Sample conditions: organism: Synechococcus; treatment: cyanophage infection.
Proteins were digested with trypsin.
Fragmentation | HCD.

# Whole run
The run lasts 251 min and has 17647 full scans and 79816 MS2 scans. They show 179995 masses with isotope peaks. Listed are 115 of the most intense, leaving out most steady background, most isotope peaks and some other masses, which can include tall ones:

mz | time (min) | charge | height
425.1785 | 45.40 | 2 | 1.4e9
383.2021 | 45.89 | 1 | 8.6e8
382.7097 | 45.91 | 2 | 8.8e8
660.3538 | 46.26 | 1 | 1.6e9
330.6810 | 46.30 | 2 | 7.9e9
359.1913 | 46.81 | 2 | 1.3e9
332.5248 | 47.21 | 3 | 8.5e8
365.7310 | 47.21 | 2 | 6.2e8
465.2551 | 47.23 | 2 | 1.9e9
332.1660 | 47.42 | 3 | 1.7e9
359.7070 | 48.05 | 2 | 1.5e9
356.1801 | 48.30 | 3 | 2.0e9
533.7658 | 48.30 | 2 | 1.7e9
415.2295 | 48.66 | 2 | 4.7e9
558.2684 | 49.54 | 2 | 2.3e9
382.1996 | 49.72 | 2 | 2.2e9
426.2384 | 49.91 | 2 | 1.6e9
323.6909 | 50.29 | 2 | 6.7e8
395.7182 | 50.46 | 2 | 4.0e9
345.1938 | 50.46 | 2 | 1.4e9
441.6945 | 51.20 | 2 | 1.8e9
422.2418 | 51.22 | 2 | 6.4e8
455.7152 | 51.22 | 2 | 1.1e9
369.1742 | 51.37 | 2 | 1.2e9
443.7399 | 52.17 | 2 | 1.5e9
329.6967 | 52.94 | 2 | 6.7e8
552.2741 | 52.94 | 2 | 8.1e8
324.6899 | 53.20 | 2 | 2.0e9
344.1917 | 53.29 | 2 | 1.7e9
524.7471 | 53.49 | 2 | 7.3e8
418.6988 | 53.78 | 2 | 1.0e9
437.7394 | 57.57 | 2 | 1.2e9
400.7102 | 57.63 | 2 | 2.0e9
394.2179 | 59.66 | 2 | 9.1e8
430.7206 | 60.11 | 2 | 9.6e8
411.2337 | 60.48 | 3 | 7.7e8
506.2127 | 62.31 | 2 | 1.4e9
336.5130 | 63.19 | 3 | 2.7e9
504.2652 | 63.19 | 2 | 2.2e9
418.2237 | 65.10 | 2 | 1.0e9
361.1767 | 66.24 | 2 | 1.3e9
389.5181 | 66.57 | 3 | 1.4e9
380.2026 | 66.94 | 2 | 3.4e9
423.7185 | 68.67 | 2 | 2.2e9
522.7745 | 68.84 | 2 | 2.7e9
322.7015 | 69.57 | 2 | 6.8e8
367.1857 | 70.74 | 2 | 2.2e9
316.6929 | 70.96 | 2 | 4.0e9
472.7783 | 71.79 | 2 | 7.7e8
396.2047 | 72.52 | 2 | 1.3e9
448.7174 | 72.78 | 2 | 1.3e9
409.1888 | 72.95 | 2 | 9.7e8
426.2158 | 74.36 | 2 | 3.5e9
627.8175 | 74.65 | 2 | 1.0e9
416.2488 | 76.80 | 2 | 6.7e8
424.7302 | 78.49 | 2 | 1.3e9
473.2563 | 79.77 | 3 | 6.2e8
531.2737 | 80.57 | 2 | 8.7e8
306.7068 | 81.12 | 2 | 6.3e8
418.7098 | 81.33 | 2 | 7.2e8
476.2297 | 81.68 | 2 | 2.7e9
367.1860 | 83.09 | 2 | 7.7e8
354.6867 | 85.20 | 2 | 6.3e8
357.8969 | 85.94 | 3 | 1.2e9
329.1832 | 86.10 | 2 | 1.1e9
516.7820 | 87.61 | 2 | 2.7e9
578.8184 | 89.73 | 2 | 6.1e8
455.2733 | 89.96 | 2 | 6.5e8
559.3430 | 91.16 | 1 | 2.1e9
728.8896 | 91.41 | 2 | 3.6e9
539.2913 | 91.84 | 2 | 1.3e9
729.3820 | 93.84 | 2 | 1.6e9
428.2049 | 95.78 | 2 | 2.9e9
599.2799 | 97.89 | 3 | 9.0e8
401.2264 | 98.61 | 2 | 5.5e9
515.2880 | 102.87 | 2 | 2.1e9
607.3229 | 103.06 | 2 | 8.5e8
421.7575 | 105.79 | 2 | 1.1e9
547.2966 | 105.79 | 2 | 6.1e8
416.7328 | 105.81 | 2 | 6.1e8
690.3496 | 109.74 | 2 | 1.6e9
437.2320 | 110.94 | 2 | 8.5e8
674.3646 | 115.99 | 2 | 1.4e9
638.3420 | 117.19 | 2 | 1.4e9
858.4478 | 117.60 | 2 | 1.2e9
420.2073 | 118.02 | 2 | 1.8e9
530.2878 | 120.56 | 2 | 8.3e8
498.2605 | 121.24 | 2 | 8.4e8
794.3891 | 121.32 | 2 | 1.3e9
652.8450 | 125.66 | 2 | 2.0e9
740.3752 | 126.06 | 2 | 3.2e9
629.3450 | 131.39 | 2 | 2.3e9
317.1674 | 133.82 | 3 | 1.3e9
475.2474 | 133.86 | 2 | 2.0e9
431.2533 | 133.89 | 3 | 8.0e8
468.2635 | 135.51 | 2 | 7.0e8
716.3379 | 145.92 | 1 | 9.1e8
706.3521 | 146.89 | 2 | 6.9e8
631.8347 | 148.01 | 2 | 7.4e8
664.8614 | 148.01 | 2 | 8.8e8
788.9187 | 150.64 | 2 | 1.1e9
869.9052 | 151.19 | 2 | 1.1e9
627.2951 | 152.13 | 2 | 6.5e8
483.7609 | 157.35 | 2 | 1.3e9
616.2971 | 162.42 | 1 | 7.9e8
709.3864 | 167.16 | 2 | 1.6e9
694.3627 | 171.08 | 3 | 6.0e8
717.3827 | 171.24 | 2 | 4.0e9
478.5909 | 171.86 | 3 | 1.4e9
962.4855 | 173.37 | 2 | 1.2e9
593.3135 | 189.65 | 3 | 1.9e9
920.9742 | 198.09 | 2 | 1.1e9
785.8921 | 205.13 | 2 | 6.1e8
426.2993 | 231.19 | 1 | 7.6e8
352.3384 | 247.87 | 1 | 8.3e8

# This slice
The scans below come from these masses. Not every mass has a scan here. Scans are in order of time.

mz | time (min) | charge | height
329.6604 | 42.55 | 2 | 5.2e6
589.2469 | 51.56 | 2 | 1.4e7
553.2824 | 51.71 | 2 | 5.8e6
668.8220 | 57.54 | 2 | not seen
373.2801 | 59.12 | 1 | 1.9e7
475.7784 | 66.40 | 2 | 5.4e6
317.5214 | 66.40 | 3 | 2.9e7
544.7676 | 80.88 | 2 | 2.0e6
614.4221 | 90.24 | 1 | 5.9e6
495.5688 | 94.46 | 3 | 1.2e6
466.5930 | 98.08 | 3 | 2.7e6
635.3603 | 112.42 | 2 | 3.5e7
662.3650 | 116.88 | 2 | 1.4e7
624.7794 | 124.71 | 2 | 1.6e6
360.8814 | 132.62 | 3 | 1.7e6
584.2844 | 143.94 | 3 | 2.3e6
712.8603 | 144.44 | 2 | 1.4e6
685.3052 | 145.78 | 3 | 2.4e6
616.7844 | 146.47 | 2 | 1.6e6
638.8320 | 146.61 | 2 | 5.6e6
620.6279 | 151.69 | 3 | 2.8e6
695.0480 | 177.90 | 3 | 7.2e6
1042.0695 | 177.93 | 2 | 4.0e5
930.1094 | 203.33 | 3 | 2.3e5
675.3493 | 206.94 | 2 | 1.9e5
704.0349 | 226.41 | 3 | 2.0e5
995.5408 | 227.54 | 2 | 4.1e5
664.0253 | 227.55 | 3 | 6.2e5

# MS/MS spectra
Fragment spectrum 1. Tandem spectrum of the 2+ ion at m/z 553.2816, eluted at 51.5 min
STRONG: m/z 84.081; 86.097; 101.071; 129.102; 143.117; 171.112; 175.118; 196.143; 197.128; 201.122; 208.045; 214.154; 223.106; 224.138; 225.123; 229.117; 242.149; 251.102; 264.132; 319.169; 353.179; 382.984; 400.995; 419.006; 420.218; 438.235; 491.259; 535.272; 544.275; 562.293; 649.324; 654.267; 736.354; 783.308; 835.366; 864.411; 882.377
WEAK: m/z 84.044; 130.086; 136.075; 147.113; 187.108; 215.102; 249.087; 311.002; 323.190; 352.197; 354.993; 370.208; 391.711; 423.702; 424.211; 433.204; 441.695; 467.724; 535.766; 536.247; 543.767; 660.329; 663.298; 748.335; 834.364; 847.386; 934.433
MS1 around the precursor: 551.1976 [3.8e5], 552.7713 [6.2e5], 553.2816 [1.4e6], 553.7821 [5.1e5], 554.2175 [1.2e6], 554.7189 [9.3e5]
Peaks accounted for:
- 175.118: y1 +R
- 319.169: y3 +GS
- 420.218: y4 +T
- 491.259: y5 +A
- 562.293: y6 +A
- 649.324: y7 +S
- 736.354: y8 +S
- 864.411: y9 +Q
- 242.149: b2 +QL
- 370.208: b3 +Q
- 544.275: b5 +SS
- 847.386: y9-NH3
- 423.702: y9-H2O++
- 224.138: b2-H2O
- 225.123: b2-NH3
- 352.197: b3-H2O
- 353.179: b3-NH3
- 101.071: a1
- 214.154: a2
- 84.044: Imm-Q-NH3
- 86.097: Imm-L/I
ID: QLQSSAATGSR (confidence 0.99)

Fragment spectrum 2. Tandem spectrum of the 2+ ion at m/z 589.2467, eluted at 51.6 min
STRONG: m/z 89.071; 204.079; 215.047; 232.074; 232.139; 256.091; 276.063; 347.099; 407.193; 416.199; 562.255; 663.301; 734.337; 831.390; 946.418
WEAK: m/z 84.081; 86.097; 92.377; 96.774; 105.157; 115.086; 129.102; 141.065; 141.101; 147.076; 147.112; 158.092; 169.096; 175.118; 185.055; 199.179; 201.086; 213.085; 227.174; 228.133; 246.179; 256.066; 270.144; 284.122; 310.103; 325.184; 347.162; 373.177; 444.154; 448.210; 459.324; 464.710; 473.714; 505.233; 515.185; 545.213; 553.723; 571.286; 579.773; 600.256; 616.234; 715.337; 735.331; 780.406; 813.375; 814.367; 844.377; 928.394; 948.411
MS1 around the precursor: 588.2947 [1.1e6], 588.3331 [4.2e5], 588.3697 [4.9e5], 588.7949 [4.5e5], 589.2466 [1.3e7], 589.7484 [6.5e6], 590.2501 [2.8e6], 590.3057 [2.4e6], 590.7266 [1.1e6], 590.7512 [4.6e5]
Peaks accounted for:
- 175.118: y1 +R
- 232.139: y2 +G
- 347.162: y3 +D
- 448.210: y4 +T
- 505.233: y5 +G
- 562.255: y6 +G
- 663.301: y7 +T
- 734.337: y8 +A
- 831.390: y9 +P
- 416.199: y9++
- 946.418: y10 +D
- 473.714: y10++
- 553.723: y11++ +C(cam)
- 232.074: b2 +AC(cam)
- 347.099: b3 +D
- 444.154: b4 +P
- 515.185: b5 +A
- 616.234: b6 +T
- 158.092: y1-NH3
- 813.375: y9-H2O
- 814.367: y9-NH3
- 407.193: y9-H2O++
- 928.394: y10-H2O
- 464.710: y10-H2O++
- 545.213: y11-NH3++
- 204.079: a2
- 141.101: int(PA-CO)
- 169.096: int(PA)
- 213.085: int(DP)
- 270.144: int(PAT)
- 276.063: int(C(cam)D)
- 284.122: int(DPA)
ID: AC(cam)DPATGGTDGR (confidence 0.99)

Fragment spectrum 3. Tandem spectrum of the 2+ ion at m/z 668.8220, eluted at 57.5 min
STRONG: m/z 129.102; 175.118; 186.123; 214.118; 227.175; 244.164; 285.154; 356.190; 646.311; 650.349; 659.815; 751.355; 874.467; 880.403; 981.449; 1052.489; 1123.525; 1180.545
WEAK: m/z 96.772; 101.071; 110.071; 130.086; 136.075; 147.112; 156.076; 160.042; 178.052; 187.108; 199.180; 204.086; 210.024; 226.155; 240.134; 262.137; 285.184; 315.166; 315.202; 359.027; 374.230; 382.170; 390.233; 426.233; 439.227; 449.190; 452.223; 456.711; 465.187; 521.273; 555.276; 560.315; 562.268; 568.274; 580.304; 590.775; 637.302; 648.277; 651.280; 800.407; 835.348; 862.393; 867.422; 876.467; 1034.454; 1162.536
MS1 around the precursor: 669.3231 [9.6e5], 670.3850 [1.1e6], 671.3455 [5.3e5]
Peaks accounted for:
- 147.112: y1 +K
- 262.137: y2 +D
- 390.233: y3 +K
- 521.273: y4 +M
- 751.355: y6 +TE
- 880.403: y7 +E
- 981.449: y8 +T
- 1052.489: y9 +A
- 1123.525: y10 +A
- 562.268: y10++
- 1180.545: y11 +G
- 590.775: y11++
- 214.118: b2 +(cam)-VG
- 285.154: b3 +A
- 356.190: b4 +A
- 130.086: y1-NH3
- 862.393: y7-H2O
- 1162.536: y11-H2O
- 439.227: b5-H2O
- 568.274: b6-H2O
- 129.102: a1
- 186.123: a2
- 659.815: precursor-H2O++
ID: (cam)-VGAATETEMKDK (confidence 0.85); else none of these (confidence 0.15)

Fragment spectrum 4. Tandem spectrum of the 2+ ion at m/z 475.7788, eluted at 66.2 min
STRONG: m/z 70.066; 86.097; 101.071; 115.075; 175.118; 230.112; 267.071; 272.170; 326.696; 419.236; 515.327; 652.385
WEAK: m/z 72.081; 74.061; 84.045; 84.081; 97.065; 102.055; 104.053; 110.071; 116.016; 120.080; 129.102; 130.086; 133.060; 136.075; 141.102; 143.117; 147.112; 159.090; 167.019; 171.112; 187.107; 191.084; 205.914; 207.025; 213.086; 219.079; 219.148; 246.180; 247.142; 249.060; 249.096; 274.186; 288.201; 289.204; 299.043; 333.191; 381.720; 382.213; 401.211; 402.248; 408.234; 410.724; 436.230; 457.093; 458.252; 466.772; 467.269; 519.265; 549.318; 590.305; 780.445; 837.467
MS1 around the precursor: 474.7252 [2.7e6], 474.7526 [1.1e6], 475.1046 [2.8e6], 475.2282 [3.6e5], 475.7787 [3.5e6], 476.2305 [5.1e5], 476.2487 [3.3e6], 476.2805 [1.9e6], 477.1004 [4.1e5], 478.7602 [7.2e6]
Peaks accounted for:
- 175.118: y1 +R
- 274.186: y2 +V
- 402.248: y3 +Q
- 515.327: y4 +L
- 652.385: y5 +H
- 326.696: y5++
- 780.445: y6 +Q
- 837.467: y7 +G
- 419.236: y7++
- 171.112: b2 +LG
- 436.230: b4 +QH
- 382.213: y6-NH3++
- 410.724: y7-NH3++
- 143.117: a2
- 408.234: a4
- 466.772: precursor-H2O++
- 467.269: precursor-NH3++
- 72.081: Imm-V
- 84.045: Imm-Q-NH3
- 86.097: Imm-L/I
- 101.071: Imm-Q
- 110.071: Imm-H
ID: LGQHLQVR (confidence 0.99)

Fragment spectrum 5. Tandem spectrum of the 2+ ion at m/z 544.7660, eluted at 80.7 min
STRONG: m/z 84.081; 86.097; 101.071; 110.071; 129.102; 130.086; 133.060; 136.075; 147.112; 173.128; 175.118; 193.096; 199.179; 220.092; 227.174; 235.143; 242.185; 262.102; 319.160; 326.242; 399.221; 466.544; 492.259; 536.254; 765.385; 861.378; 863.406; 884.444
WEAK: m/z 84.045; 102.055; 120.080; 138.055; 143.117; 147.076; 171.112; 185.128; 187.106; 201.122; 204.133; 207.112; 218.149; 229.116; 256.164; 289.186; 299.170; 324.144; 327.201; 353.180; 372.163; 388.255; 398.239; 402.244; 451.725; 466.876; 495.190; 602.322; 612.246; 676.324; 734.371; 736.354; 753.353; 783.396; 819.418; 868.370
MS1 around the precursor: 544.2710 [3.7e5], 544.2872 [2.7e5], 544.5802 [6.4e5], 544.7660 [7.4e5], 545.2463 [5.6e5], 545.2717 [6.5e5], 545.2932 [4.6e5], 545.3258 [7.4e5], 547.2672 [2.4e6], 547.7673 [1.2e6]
Relative to scan 1, the neutral mass is about 17.03 Da lighter. Shared peaks include scan 1's y1 and y8. Shifted by that mass: scan 1's b3 to 353.180.
Peaks accounted for:
- 175.118: y1 +R
- 736.354: y8
- 353.180: b3 +(pyro)-QLQ
- 207.112: b2-H2O
- 753.353: b8-NH3
- 84.045: a1
- 536.254: precursor-NH3++
- 86.097: Imm-L/I
- 101.071: Imm-Q
ID: (pyro)-QLQSSAATGSR (confidence 0.60); else none of these (confidence 0.40)

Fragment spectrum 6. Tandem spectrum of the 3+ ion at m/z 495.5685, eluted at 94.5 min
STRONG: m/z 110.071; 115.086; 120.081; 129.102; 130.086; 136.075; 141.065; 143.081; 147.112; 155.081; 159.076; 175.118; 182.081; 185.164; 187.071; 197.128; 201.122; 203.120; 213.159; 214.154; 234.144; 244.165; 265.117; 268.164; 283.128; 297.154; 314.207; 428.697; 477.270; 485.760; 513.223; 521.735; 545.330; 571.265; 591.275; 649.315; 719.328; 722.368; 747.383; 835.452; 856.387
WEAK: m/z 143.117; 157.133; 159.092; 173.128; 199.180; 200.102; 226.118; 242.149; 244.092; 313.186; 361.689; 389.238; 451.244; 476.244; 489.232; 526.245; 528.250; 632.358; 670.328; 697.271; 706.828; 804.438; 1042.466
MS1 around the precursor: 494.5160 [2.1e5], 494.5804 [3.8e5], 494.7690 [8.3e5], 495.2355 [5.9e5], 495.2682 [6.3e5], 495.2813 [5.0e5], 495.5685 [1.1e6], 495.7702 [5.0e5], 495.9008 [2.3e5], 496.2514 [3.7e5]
Peaks accounted for:
- 175.118: y1 +R
- 476.244: y4 +TAE
- 591.275: y5 +D
- 719.328: y6 +Q
- 856.387: y7 +H
- 428.697: y7++
- 1042.466: y8 +W
- 521.735: y8++
- 571.265: y9++ +V
- 649.315: y11++ +GV
- 706.828: y12++ +D
- 187.071: b2 +AD
- 244.092: b3 +G
- 513.223: y8-NH3++
- 159.076: a2
- 489.232: precursor-H2O+++
- 110.071: Imm-H
- 159.092: Imm-W
ID: ADGVVWHQDTAER at M+1 (confidence 0.99)

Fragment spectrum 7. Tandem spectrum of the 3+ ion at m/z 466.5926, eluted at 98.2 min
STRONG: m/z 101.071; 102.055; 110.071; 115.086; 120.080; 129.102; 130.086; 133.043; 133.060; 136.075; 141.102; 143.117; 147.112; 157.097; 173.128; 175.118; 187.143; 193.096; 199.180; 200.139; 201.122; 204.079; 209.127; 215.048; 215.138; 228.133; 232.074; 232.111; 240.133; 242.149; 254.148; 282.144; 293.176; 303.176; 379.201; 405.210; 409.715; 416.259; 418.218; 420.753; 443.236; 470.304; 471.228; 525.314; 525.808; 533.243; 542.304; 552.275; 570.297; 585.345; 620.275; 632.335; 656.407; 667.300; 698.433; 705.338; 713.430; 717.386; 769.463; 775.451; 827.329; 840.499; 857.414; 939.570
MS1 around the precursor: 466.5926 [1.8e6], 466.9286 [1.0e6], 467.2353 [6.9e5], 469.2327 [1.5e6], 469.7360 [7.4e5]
Peaks accounted for:
- 175.118: y1 +R
- 303.176: y3 +GA
- 585.345: y5 +PK(cam)
- 293.176: y5++
- 698.433: y6 +L
- 769.463: y7 +A
- 840.499: y8 +A
- 420.753: y8++
- 939.570: y9 +V
- 232.074: b2 +AC(cam)
- 525.808: y10-NH3++
- 204.079: a2
- 242.149: int(VAA)
- 101.071: Imm-Q
- 133.043: Imm-C(cam)
ID: AC(cam)VQVAALPK(cam)GAR (confidence 0.75); else none of these (confidence 0.25)

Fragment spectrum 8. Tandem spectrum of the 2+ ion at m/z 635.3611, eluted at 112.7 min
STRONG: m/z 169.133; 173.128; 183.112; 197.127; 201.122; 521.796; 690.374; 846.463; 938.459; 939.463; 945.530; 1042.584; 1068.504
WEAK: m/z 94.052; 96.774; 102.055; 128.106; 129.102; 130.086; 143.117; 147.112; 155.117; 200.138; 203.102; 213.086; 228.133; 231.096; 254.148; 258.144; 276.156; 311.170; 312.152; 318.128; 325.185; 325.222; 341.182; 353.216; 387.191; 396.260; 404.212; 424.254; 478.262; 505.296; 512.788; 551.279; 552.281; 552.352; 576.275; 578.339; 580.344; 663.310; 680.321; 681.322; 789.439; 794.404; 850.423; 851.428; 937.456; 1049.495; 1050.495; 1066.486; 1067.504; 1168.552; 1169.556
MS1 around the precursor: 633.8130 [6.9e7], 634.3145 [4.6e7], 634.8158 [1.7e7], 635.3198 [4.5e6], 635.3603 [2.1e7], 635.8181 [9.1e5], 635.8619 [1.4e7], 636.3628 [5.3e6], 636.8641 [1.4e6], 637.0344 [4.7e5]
Peaks accounted for:
- 147.112: y1 +K
- 505.296: y5
- 690.374: y7 +GQ
- 789.439: y8 +V
- 846.463: y9 +G
- 945.530: y10 +V
- 1042.584: y11 +P
- 521.796: y11++
- 578.339: y12++ +I
- 228.133: b3 +GGI
- 325.185: b4 +P
- 424.254: b5 +V
- 580.344: b7 +GV
- 129.102: y1-H2O
- 130.086: y1-NH3
- 512.788: y11-H2O++
- 200.138: a3
- 396.260: a5
- 169.133: int(PV-CO)
- 197.127: int(PV)
- 203.102: int(TT)
- 254.148: int(PVG)
- 353.216: int(PVGV)
ID: GGIPVGVGQGTTVK (confidence 0.99)
Likely co-fragmented peptide: VTESGLEFQEK (2+), giving b2 201.122, y2 276.156, y3 404.212, y4 551.279, y5 680.321, y7 850.423, y8 937.456

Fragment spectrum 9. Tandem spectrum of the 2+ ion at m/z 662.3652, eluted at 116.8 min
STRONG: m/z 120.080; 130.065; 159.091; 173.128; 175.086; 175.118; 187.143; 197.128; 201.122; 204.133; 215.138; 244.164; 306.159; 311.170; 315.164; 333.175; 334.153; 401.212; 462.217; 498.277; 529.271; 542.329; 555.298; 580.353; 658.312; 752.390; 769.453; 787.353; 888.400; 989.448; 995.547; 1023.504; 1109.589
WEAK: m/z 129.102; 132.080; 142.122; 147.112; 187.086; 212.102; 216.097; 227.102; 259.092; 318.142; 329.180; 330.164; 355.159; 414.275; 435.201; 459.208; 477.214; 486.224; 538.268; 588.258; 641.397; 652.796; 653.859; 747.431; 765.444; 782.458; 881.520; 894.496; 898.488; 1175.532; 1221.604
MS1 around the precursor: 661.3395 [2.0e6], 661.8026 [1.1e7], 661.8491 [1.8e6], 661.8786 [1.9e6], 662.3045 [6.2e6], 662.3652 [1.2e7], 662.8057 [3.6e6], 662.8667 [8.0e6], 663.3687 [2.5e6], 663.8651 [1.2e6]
Peaks accounted for:
- 147.112: y1 +K
- 244.164: y2 +P
- 542.329: y5 +QGL
- 641.397: y6 +V
- 769.453: y7 +Q
- 898.488: y8 +E
- 995.547: y9 +P
- 498.277: y9++
- 1109.589: y10 +N
- 555.298: y10++
- 215.138: b2 +LT
- 329.180: b3 +N
- 129.102: y1-H2O
- 197.128: b2-H2O
- 311.170: b3-H2O
- 187.143: a2
- 355.159: int(PEQ)
ID: LTNPEQVQGLPK (confidence 0.99)

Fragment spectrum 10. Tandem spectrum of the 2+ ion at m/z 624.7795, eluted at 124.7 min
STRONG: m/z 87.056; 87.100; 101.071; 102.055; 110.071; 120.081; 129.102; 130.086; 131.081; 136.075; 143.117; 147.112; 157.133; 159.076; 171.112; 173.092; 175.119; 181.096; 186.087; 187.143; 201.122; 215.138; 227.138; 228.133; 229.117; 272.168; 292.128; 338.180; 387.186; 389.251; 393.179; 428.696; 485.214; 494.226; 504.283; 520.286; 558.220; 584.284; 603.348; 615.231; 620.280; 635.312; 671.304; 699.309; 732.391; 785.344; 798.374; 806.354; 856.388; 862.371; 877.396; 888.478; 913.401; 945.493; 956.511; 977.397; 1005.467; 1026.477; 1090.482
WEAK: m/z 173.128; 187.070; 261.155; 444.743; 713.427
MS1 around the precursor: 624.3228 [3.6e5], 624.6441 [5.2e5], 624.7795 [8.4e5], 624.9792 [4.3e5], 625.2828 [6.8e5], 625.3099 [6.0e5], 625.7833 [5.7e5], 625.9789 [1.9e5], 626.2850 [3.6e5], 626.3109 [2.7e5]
Peaks accounted for:
- 175.119: y1 +R
- 338.180: y2 +Y
- 485.214: y3 +M(ox)
- 584.284: y4 +V
- 699.309: y5 +D
- 862.371: y6 +Y
- 977.397: y7 +D
- 1090.482: y8 +I
- 159.076: b2 +SA
- 387.186: b4 +ID
- 520.286: y4-CH4SO
- 635.312: y5-CH4SO
- 798.374: y6-CH4SO
- 913.401: y7-CH4SO
- 1026.477: y8-CH4SO
- 131.081: a2
- 136.075: Imm-Y
ID: SAIDYDVM(ox)YR (confidence 0.99)

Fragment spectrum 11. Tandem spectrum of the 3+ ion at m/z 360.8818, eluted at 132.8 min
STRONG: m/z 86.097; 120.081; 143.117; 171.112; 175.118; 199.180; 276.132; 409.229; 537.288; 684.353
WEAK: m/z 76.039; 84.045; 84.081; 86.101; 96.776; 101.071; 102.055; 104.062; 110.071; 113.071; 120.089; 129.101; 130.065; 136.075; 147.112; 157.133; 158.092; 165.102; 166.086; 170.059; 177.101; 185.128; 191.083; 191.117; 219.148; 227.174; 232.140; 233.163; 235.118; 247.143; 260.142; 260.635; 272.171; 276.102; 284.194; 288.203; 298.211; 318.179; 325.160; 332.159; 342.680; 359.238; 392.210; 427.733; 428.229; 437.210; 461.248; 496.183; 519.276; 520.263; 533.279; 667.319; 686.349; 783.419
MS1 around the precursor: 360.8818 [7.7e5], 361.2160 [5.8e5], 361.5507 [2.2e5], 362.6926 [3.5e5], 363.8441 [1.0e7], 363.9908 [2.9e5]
Peaks accounted for:
- 175.118: y1 +R
- 409.229: y3 +PH
- 537.288: y4 +Q
- 684.353: y5 +F
- 342.680: y5++
- 783.419: y6 +V
- 427.733: y7++ +A
- 227.174: b2 +LL
- 298.211: b3 +A
- 158.092: y1-NH3
- 519.276: y4-H2O
- 520.263: y4-NH3
- 260.635: y4-NH3++
- 199.180: a2
- 143.117: int(AV-CO)
- 157.133: int(LA-CO)
- 171.112: int(AV)
- 185.128: int(LA)
- 219.148: int(VF-CO)
- 235.118: int(PH)
- 247.143: int(VF)
- 276.132: int(FQ)
- 284.194: int(LAV)
- 318.179: int(AVF)
- 84.045: Imm-Q-NH3
- 86.097: Imm-L/I
- 101.071: Imm-Q
- 110.071: Imm-H
- 120.081: Imm-F
ID: LLAVFQPHR (confidence 0.95)

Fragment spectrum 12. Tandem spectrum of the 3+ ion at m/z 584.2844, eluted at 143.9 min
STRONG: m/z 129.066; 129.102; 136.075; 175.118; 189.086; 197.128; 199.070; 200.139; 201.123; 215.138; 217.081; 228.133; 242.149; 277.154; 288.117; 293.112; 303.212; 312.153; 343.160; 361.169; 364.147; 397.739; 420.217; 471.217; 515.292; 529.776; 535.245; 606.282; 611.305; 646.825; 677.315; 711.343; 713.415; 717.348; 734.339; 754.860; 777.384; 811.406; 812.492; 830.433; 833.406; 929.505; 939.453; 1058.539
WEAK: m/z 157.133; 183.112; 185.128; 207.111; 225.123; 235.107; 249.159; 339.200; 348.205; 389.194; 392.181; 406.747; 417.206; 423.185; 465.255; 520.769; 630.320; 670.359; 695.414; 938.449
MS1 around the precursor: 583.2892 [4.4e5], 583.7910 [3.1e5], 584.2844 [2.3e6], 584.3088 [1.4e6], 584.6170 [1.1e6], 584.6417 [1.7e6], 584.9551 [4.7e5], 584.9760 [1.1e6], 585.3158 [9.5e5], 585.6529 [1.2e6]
Peaks accounted for:
- 175.118: y1 +R
- 303.212: y2 +K
- 515.292: y4 +PD
- 630.320: y5 +D
- 717.348: y6 +S
- 830.433: y7 +L
- 929.505: y8 +V
- 465.255: y8++
- 1058.539: y9 +E
- 529.776: y9++
- 611.305: y10++ +Y
- 646.825: y11++ +A
- 711.343: y12++ +E
- 754.860: y13++ +S
- 811.406: y14++ +I
- 520.769: y9-H2O++
- 225.123: b2-H2O
- 312.153: b3-H2O
- 215.138: a2
- 288.117: int(SEA)
- 364.147: int(EAY)
- 392.181: int(YEV)
- 136.075: Imm-Y
ID: EISEAYEVLSDPDKR (confidence 0.99)

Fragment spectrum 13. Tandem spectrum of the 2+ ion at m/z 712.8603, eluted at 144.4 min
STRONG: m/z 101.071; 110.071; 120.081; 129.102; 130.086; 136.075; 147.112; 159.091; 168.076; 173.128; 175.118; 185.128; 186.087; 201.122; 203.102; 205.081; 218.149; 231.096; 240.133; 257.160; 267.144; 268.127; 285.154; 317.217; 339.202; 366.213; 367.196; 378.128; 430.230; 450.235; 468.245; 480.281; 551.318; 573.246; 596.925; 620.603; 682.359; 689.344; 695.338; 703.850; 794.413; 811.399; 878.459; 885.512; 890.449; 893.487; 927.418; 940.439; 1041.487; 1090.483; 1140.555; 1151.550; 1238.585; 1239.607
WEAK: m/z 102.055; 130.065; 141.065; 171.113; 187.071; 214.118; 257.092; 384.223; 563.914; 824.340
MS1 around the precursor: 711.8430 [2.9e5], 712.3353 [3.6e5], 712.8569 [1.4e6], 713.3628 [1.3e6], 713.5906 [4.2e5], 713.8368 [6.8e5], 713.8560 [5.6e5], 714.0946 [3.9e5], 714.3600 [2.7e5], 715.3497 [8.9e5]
Peaks accounted for:
- 147.112: y1 +K
- 218.149: y2 +A
- 317.217: y3 +V
- 480.281: y4 +Y
- 551.318: y5 +A
- 682.359: y6 +M
- 811.399: y7 +E
- 940.439: y8 +E
- 1041.487: y9 +T
- 1140.555: y10 +V
- 186.087: b2 +QG
- 285.154: b3 +V
- 384.223: b4 +V
- 129.102: y1-H2O
- 130.086: y1-NH3
- 201.122: y2-NH3
- 168.076: b2-H2O
- 267.144: b3-H2O
- 268.127: b3-NH3
- 366.213: b4-H2O
- 367.196: b4-NH3
- 468.245: b5-NH3
- 927.418: b9-H2O
- 1090.483: b10-H2O
- 101.071: a1
- 257.160: a3
- 703.850: precursor-H2O++
- 171.113: int(VA)
- 203.102: int(TE-CO)
- 231.096: int(TE)
- 102.055: Imm-E
- 136.075: Imm-Y
ID: QGVVTEEMAYVAK (confidence 0.99)

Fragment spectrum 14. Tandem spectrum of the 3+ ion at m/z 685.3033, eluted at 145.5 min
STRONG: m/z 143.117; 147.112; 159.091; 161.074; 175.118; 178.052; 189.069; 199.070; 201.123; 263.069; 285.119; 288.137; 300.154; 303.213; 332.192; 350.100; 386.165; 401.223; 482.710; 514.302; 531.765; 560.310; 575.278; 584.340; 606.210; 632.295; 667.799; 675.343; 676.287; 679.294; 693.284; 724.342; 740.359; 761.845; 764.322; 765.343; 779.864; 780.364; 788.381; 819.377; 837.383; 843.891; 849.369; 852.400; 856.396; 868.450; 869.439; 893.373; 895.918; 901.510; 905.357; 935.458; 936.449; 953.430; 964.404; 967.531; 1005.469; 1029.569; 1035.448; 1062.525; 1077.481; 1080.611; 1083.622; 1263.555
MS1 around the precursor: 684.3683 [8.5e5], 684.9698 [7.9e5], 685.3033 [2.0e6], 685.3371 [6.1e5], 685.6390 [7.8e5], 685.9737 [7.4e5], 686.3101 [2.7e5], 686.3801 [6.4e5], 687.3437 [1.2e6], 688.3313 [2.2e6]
Peaks accounted for:
- 147.112: y1 +K
- 303.213: y2 +R
- 764.322: y6
- 893.373: y7 +E
- 964.404: y8 +A
- 482.710: y8++
- 1035.448: y9 +A
- 1263.555: y11 +DL
- 667.799: y12++ +A
- 724.342: y13++ +L
- 788.381: y14++ +Q
- 852.400: y15++ +Q
- 895.918: y16++ +S
- 953.430: y17++ +D
- 263.069: b2 +M(ox)D
- 350.100: b3 +S
- 606.210: b5 +QQ
- 905.357: b8 +LAD
- 779.864: y14-NH3++
- 843.891: y15-NH3++
- 199.070: b2-CH4SO
- 679.294: precursor-NH3+++
- 300.154: int(LAD)
- 780.364: y14-NH3++ iso1
ID: M(ox)DSQQLADLAAEAC(cam)DDRK at M+1 (confidence 0.99)

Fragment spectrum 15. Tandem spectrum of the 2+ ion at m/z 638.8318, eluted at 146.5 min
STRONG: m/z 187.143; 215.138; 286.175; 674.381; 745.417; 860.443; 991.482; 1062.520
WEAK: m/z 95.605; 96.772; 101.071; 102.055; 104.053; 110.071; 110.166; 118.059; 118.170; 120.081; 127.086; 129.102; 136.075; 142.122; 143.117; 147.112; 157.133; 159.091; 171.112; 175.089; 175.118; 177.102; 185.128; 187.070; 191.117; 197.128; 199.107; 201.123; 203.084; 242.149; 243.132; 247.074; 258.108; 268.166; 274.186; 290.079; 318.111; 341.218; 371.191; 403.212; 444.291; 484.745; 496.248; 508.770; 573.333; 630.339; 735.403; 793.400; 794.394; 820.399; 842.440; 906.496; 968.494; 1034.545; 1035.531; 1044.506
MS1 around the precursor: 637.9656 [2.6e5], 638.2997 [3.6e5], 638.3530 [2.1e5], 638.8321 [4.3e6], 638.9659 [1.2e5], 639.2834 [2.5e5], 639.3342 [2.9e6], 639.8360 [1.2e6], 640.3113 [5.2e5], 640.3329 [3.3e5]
Peaks accounted for:
- 175.118: y1 +R
- 403.212: y3 +PM
- 630.339: y6 +GAV
- 793.400: y7 +Y
- 906.496: y8 +L
- 1034.545: y9 +Q
- 243.132: b2 +LE
- 371.191: b3 +Q
- 215.138: a2
- 101.071: Imm-Q
- 102.055: Imm-E
- 104.053: Imm-M
- 136.075: Imm-Y
ID: LEQLYGAVPMR (confidence 0.90)

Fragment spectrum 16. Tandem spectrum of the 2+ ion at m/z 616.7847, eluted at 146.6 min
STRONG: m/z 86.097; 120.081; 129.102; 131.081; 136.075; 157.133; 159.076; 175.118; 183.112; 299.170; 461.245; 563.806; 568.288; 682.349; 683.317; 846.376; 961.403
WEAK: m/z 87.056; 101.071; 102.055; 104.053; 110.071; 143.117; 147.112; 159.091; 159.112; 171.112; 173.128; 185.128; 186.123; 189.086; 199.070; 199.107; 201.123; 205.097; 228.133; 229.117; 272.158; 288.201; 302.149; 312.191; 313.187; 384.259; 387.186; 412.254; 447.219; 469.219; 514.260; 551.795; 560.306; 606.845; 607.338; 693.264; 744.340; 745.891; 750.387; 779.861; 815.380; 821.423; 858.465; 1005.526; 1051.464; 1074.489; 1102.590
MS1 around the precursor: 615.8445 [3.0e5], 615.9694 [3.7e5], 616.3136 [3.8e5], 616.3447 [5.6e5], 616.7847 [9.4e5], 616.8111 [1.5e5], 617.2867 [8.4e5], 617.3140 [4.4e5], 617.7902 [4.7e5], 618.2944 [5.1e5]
Relative to scan 10, this peptide measures about 15.99 Da lighter. Shared peaks include scan 10's b2, b4 and y1. Shifted by that mass: that scan's y3 to 469.219, y4 to 568.288, y5 to 683.317, y6 to 846.376, y7 to 961.403.
Peaks accounted for:
- 175.118: y1 +R
- 469.219: y3 +MY
- 568.288: y4 +V
- 683.317: y5 +D
- 846.376: y6 +Y
- 961.403: y7 +D
- 1074.489: y8 +I
- 159.076: b2 +SA
- 272.158: b3 +I
- 387.186: b4 +D
- 131.081: a2
- 157.133: int(AI-CO)
- 185.128: int(AI)
- 201.123: int(ID-CO)
- 229.117: int(ID)
- 86.097: Imm-L/I
- 104.053: Imm-M
- 136.075: Imm-Y
ID: SAIDYDVMYR (confidence 0.99)

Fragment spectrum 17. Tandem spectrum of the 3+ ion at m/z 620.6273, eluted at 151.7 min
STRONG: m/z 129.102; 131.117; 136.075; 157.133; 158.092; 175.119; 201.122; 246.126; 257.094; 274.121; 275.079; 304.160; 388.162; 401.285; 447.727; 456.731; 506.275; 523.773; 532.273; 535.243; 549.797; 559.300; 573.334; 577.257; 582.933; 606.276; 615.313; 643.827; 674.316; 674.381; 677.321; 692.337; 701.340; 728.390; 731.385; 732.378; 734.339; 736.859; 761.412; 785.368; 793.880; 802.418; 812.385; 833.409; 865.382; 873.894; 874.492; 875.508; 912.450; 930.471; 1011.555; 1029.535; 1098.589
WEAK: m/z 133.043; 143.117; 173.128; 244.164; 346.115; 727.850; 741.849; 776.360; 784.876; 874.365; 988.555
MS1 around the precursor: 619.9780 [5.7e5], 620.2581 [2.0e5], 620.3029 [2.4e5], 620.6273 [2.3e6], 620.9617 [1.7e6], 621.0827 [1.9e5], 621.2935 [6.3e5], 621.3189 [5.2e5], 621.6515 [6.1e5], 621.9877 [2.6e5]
Peaks accounted for:
- 175.119: y1 +R
- 401.285: y3 +LL
- 573.334: y5 +GD
- 674.381: y6 +T
- 761.412: y7 +S
- 874.492: y8 +L
- 1011.555: y9 +H
- 1098.589: y10 +S
- 549.797: y10++
- 615.313: y11++ +M
- 643.827: y12++ +G
- 701.340: y13++ +N(deam)
- 736.859: y14++ +A
- 793.880: y15++ +N
- 873.894: y16++ +C(cam)
- 582.933: y16+++
- 274.121: b2 +LC(cam)
- 388.162: b3 +N
- 158.092: y1-NH3
- 692.337: y13-H2O++
- 727.850: y14-H2O++
- 784.876: y15-H2O++
- 785.368: y15-NH3++
- 865.382: y16-NH3++
- 246.126: a2
- 173.128: int(LS-CO)
- 201.122: int(LS)
- 275.079: int(C(cam)N)
- 346.115: int(C(cam)NA)
- 133.043: Imm-C(cam)
ID: LC(cam)NAN(deam)GMSHLSTGDLLR (confidence 0.99)

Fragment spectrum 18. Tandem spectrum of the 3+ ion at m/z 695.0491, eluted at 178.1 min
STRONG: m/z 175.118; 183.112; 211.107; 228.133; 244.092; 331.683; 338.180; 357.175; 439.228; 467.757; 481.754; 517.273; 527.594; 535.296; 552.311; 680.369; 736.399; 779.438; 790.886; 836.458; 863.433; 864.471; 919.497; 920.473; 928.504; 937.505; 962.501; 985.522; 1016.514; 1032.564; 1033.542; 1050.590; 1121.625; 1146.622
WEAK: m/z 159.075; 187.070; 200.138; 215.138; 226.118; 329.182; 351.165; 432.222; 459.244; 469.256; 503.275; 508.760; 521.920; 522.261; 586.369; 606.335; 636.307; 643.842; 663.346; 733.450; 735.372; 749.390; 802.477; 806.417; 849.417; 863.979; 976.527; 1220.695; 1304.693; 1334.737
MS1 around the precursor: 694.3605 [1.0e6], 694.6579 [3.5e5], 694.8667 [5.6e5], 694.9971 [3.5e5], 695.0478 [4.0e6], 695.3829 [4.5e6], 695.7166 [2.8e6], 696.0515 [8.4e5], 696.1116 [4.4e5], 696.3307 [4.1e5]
Peaks accounted for:
- 175.118: y1 +R
- 338.180: y2 +Y
- 439.228: y3 +T
- 552.311: y4 +L
- 680.369: y5 +Q
- 779.438: y6 +V
- 836.458: y7 +G
- 937.505: y8 +T
- 469.256: y8++
- 1050.590: y9 +L
- 1121.625: y10 +A
- 1220.695: y11 +V
- 1334.737: y12 +N
- 736.399: y13++ +H
- 863.979: y16++ +AAL
- 928.504: y17++ +E
- 985.522: y18++ +N
- 228.133: b2 +LN
- 357.175: b3 +E
- 749.390: b7
- 863.433: b8 +N
- 432.222: b8++
- 962.501: b9 +V
- 481.754: b9++
- 1033.542: b10 +A
- 517.273: b10++
- 1146.622: b11 +L
- 1304.693: b13 +TG
- 663.346: y5-NH3
- 331.683: y5-H2O++
- 919.497: y8-H2O
- 920.473: y8-NH3
- 211.107: b2-NH3
- 1016.514: b10-NH3
- 508.760: b10-NH3++
- 643.842: b13-H2O++
- 864.471: b17-H2O++
- 200.138: a2
- 329.182: a3
- 159.075: int(TG)
- 215.138: int(LT)
- 244.092: int(NE)
ID: LNEAALHNVALTGVQLTYR (confidence 0.99)

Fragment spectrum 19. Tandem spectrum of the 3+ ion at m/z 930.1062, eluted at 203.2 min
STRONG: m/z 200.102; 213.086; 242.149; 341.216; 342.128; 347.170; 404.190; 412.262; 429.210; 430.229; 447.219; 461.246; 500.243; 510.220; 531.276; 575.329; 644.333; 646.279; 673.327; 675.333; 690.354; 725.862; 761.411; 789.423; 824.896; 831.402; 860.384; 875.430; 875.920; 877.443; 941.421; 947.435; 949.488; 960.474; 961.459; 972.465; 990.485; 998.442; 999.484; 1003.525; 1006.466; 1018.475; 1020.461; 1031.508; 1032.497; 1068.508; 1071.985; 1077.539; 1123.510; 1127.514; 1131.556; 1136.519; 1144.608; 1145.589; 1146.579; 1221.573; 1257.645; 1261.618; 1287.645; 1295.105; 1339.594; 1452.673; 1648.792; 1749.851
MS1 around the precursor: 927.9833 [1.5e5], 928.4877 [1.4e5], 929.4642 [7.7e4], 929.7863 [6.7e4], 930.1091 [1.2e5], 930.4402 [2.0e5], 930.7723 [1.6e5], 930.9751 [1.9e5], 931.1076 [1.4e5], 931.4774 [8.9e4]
Peaks accounted for:
- 412.262: y3 +HKK
- 575.329: y4 +Y
- 690.354: y5 +D
- 789.423: y6 +V
- 1003.525: y8 +DV
- 1339.594: y11 +GC(triox)Q
- 1452.673: y12 +I
- 1648.792: y14 +PV
- 824.896: y14++
- 1749.851: y15 +T
- 875.430: y15++
- 1006.466: y17++ +DF
- 1071.985: y18++ +M
- 1136.519: y19++ +E
- 1221.573: y21++ +GI
- 1295.105: y22++ +F
- 200.102: b2 +AQ
- 347.170: b3 +F
- 404.190: b4 +G
- 673.327: y5-NH3
- 1127.514: y19-H2O++
- 500.243: b5-NH3
- 447.219: int(FGIE)
- 646.279: int(PVIGC(triox)Q)
ID: AQFGIEMDFTPVIGC(triox)QDVVDYHKK (confidence 0.85); else none of these (confidence 0.15)

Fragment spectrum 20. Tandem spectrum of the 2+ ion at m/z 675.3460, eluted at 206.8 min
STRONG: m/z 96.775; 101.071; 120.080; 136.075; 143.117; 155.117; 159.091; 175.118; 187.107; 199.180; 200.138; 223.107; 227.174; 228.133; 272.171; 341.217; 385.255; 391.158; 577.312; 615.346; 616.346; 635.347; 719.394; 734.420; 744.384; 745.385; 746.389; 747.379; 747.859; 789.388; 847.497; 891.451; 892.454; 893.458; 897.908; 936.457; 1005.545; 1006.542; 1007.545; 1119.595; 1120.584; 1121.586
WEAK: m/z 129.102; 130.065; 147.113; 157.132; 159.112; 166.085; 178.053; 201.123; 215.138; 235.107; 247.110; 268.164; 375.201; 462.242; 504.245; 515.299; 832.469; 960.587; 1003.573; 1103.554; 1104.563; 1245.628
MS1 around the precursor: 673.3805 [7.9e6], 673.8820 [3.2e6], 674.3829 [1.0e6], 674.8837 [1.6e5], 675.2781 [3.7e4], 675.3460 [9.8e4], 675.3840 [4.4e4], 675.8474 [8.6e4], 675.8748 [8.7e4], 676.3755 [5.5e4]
Peaks accounted for:
- 147.113: y1 +K
- 577.312: y4 +PWF
- 789.388: y6 +PD
- 936.457: y7 +F
- 187.107: b2 +VS
- 129.102: y1-H2O
- 268.164: b3-H2O
- 159.112: a2
- 101.071: Imm-Q
- 120.080: Imm-F
- 159.091: Imm-W
ID: VSVQFPDPWFK (confidence 0.90)

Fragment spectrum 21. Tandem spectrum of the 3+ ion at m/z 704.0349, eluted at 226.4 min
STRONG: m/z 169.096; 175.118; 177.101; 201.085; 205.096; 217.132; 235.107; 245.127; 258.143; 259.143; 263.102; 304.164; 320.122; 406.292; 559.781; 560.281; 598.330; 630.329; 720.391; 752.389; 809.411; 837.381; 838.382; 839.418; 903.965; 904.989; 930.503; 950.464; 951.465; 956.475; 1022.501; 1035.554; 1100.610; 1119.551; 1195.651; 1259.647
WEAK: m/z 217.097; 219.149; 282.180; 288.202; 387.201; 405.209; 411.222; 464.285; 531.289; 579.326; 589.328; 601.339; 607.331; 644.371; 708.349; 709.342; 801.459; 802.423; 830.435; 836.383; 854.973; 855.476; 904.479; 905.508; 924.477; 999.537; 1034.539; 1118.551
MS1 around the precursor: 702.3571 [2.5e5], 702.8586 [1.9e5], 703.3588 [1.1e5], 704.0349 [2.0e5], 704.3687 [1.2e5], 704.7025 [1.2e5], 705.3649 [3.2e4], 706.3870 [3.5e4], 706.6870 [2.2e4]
Peaks accounted for:
- 175.118: y1 +R
- 288.202: y2 +L
- 999.537: y8
- 1259.647: y10 +PY
- 630.329: y10++
- 752.389: y12++ +PF
- 830.435: y14++ +GV
- 903.965: y15++ +F
- 205.096: b2 +GF
- 304.164: b3 +V
- 1195.651: y10-CH4SO
- 598.330: y10-CH4SO++
- 720.391: y12-CH4SO++
- 177.101: a2
ID: GFVFGVPFPYSM(ox)HNLLLR (confidence 0.90)

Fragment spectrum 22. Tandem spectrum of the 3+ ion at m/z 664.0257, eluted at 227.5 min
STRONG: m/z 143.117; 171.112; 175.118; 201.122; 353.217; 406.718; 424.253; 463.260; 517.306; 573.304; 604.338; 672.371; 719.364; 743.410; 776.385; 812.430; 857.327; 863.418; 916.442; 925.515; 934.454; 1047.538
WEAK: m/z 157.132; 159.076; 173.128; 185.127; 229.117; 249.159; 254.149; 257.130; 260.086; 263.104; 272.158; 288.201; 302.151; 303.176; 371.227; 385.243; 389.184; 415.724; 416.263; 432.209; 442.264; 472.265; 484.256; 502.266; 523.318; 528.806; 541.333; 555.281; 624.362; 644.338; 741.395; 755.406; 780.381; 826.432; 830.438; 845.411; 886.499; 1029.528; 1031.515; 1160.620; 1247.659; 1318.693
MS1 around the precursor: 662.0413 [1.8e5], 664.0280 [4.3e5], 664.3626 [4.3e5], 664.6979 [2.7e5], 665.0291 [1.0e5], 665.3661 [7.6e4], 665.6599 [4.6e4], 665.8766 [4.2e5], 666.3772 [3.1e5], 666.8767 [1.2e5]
Peaks accounted for:
- 175.118: y1 +R
- 303.176: y2 +Q
- 416.263: y3 +L
- 517.306: y4 +T
- 604.338: y5 +S
- 719.364: y6 +D
- 776.385: y7 +G
- 863.418: y8 +S
- 432.209: y8++
- 934.454: y9 +A
- 1047.538: y10 +L
- 1160.620: y11 +L
- 1247.659: y12 +S
- 1318.693: y13 +A
- 171.112: b2 +VA
- 302.151: b3 +M
- 389.184: b4 +S
- 502.266: b5 +L
- 573.304: b6 +A
- 672.371: b7 +V
- 743.410: b8 +A
- 830.438: b9 +S
- 845.411: y8-H2O
- 916.442: y9-H2O
- 1029.528: y10-H2O
- 484.256: b5-H2O
- 812.430: b9-H2O
- 925.515: b10-H2O
- 143.117: a2
- 157.132: int(LA-CO)
- 159.076: int(AS)
- 173.128: int(SL-CO)
- 185.127: int(LA)
- 201.122: int(SL)
- 254.149: int(SLA-H2O)
- 260.086: int(SGD)
- 272.158: int(SLA)
- 371.227: int(SLAV)
- 385.243: int(ASLL)
ID: VAMSLAVASLLASGDSTLQR (confidence 0.99)

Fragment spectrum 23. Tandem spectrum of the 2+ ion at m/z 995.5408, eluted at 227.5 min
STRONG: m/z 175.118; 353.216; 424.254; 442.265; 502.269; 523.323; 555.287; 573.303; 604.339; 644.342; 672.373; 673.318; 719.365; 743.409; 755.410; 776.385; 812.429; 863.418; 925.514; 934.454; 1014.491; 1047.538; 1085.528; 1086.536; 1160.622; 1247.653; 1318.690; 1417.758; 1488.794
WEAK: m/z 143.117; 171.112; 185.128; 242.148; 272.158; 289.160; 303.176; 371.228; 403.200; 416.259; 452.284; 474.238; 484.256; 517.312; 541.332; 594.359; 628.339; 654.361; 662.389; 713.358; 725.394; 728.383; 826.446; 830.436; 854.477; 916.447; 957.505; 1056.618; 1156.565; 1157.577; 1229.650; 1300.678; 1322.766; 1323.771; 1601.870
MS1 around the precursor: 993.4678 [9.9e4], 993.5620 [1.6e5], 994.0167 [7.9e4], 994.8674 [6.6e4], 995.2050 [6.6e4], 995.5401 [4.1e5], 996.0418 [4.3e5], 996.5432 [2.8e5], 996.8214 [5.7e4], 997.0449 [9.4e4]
Same neutral mass as scan 22, at another charge and at about the same time. Recurring here: that scan's y6, y7, y8, y9, y10, y11, y12 and y13.
Peaks accounted for:
- 175.118: y1 +R
- 303.176: y2 +Q
- 416.259: y3 +L
- 517.312: y4 +T
- 604.339: y5 +S
- 719.365: y6 +D
- 776.385: y7 +G
- 863.418: y8 +S
- 934.454: y9 +A
- 1047.538: y10 +L
- 1160.622: y11 +L
- 1247.653: y12 +S
- 1318.690: y13 +A
- 1417.758: y14 +V
- 1488.794: y15 +A
- 1601.870: y16 +L
- 171.112: b2 +VA
- 502.269: b5 +MSL
- 573.303: b6 +A
- 672.373: b7 +V
- 743.409: b8 +A
- 830.436: b9 +S
- 916.447: y9-H2O
- 1229.650: y12-H2O
- 1300.678: y13-H2O
- 484.256: b5-H2O
- 654.361: b7-H2O
- 725.394: b8-H2O
- 812.429: b9-H2O
- 925.514: b10-H2O
- 143.117: a2
- 185.128: int(LA)
- 242.148: int(LQ)
- 272.158: int(SLA)
- 371.228: int(SLAV)
- 403.200: int(AMSL)
ID: VAMSLAVASLLASGDSTLQR (confidence 0.90)

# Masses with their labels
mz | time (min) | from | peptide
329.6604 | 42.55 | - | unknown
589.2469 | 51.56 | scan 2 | AC(cam)DPATGGTDGR
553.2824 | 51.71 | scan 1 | QLQSSAATGSR
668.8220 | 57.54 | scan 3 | (cam)-VGAATETEMKDK
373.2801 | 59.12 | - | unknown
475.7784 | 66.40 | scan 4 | LGQHLQVR
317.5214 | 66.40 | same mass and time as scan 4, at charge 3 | LGQHLQVR
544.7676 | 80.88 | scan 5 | (pyro)-QLQSSAATGSR (uncertain)
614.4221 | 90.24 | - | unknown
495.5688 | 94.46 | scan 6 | ADGVVWHQDTAER at M+1
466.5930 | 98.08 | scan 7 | AC(cam)VQVAALPK(cam)GAR (uncertain)
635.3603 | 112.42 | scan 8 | GGIPVGVGQGTTVK
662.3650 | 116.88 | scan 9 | LTNPEQVQGLPK
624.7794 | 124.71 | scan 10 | SAIDYDVM(ox)YR
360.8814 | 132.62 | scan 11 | LLAVFQPHR
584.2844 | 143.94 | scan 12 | EISEAYEVLSDPDKR
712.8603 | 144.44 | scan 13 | QGVVTEEMAYVAK
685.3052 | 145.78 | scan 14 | M(ox)DSQQLADLAAEAC(cam)DDRK at M+1
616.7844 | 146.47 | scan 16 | SAIDYDVMYR
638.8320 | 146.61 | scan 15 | LEQLYGAVPMR
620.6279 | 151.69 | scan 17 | LC(cam)NAN(deam)GMSHLSTGDLLR
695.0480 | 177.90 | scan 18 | LNEAALHNVALTGVQLTYR
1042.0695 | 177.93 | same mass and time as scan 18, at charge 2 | LNEAALHNVALTGVQLTYR
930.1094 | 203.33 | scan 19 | AQFGIEMDFTPVIGC(triox)QDVVDYHKK
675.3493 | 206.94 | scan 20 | VSVQFPDPWFK
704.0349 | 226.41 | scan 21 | GFVFGVPFPYSM(ox)HNLLLR
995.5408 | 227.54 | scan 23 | VAMSLAVASLLASGDSTLQR
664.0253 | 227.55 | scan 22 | VAMSLAVASLLASGDSTLQR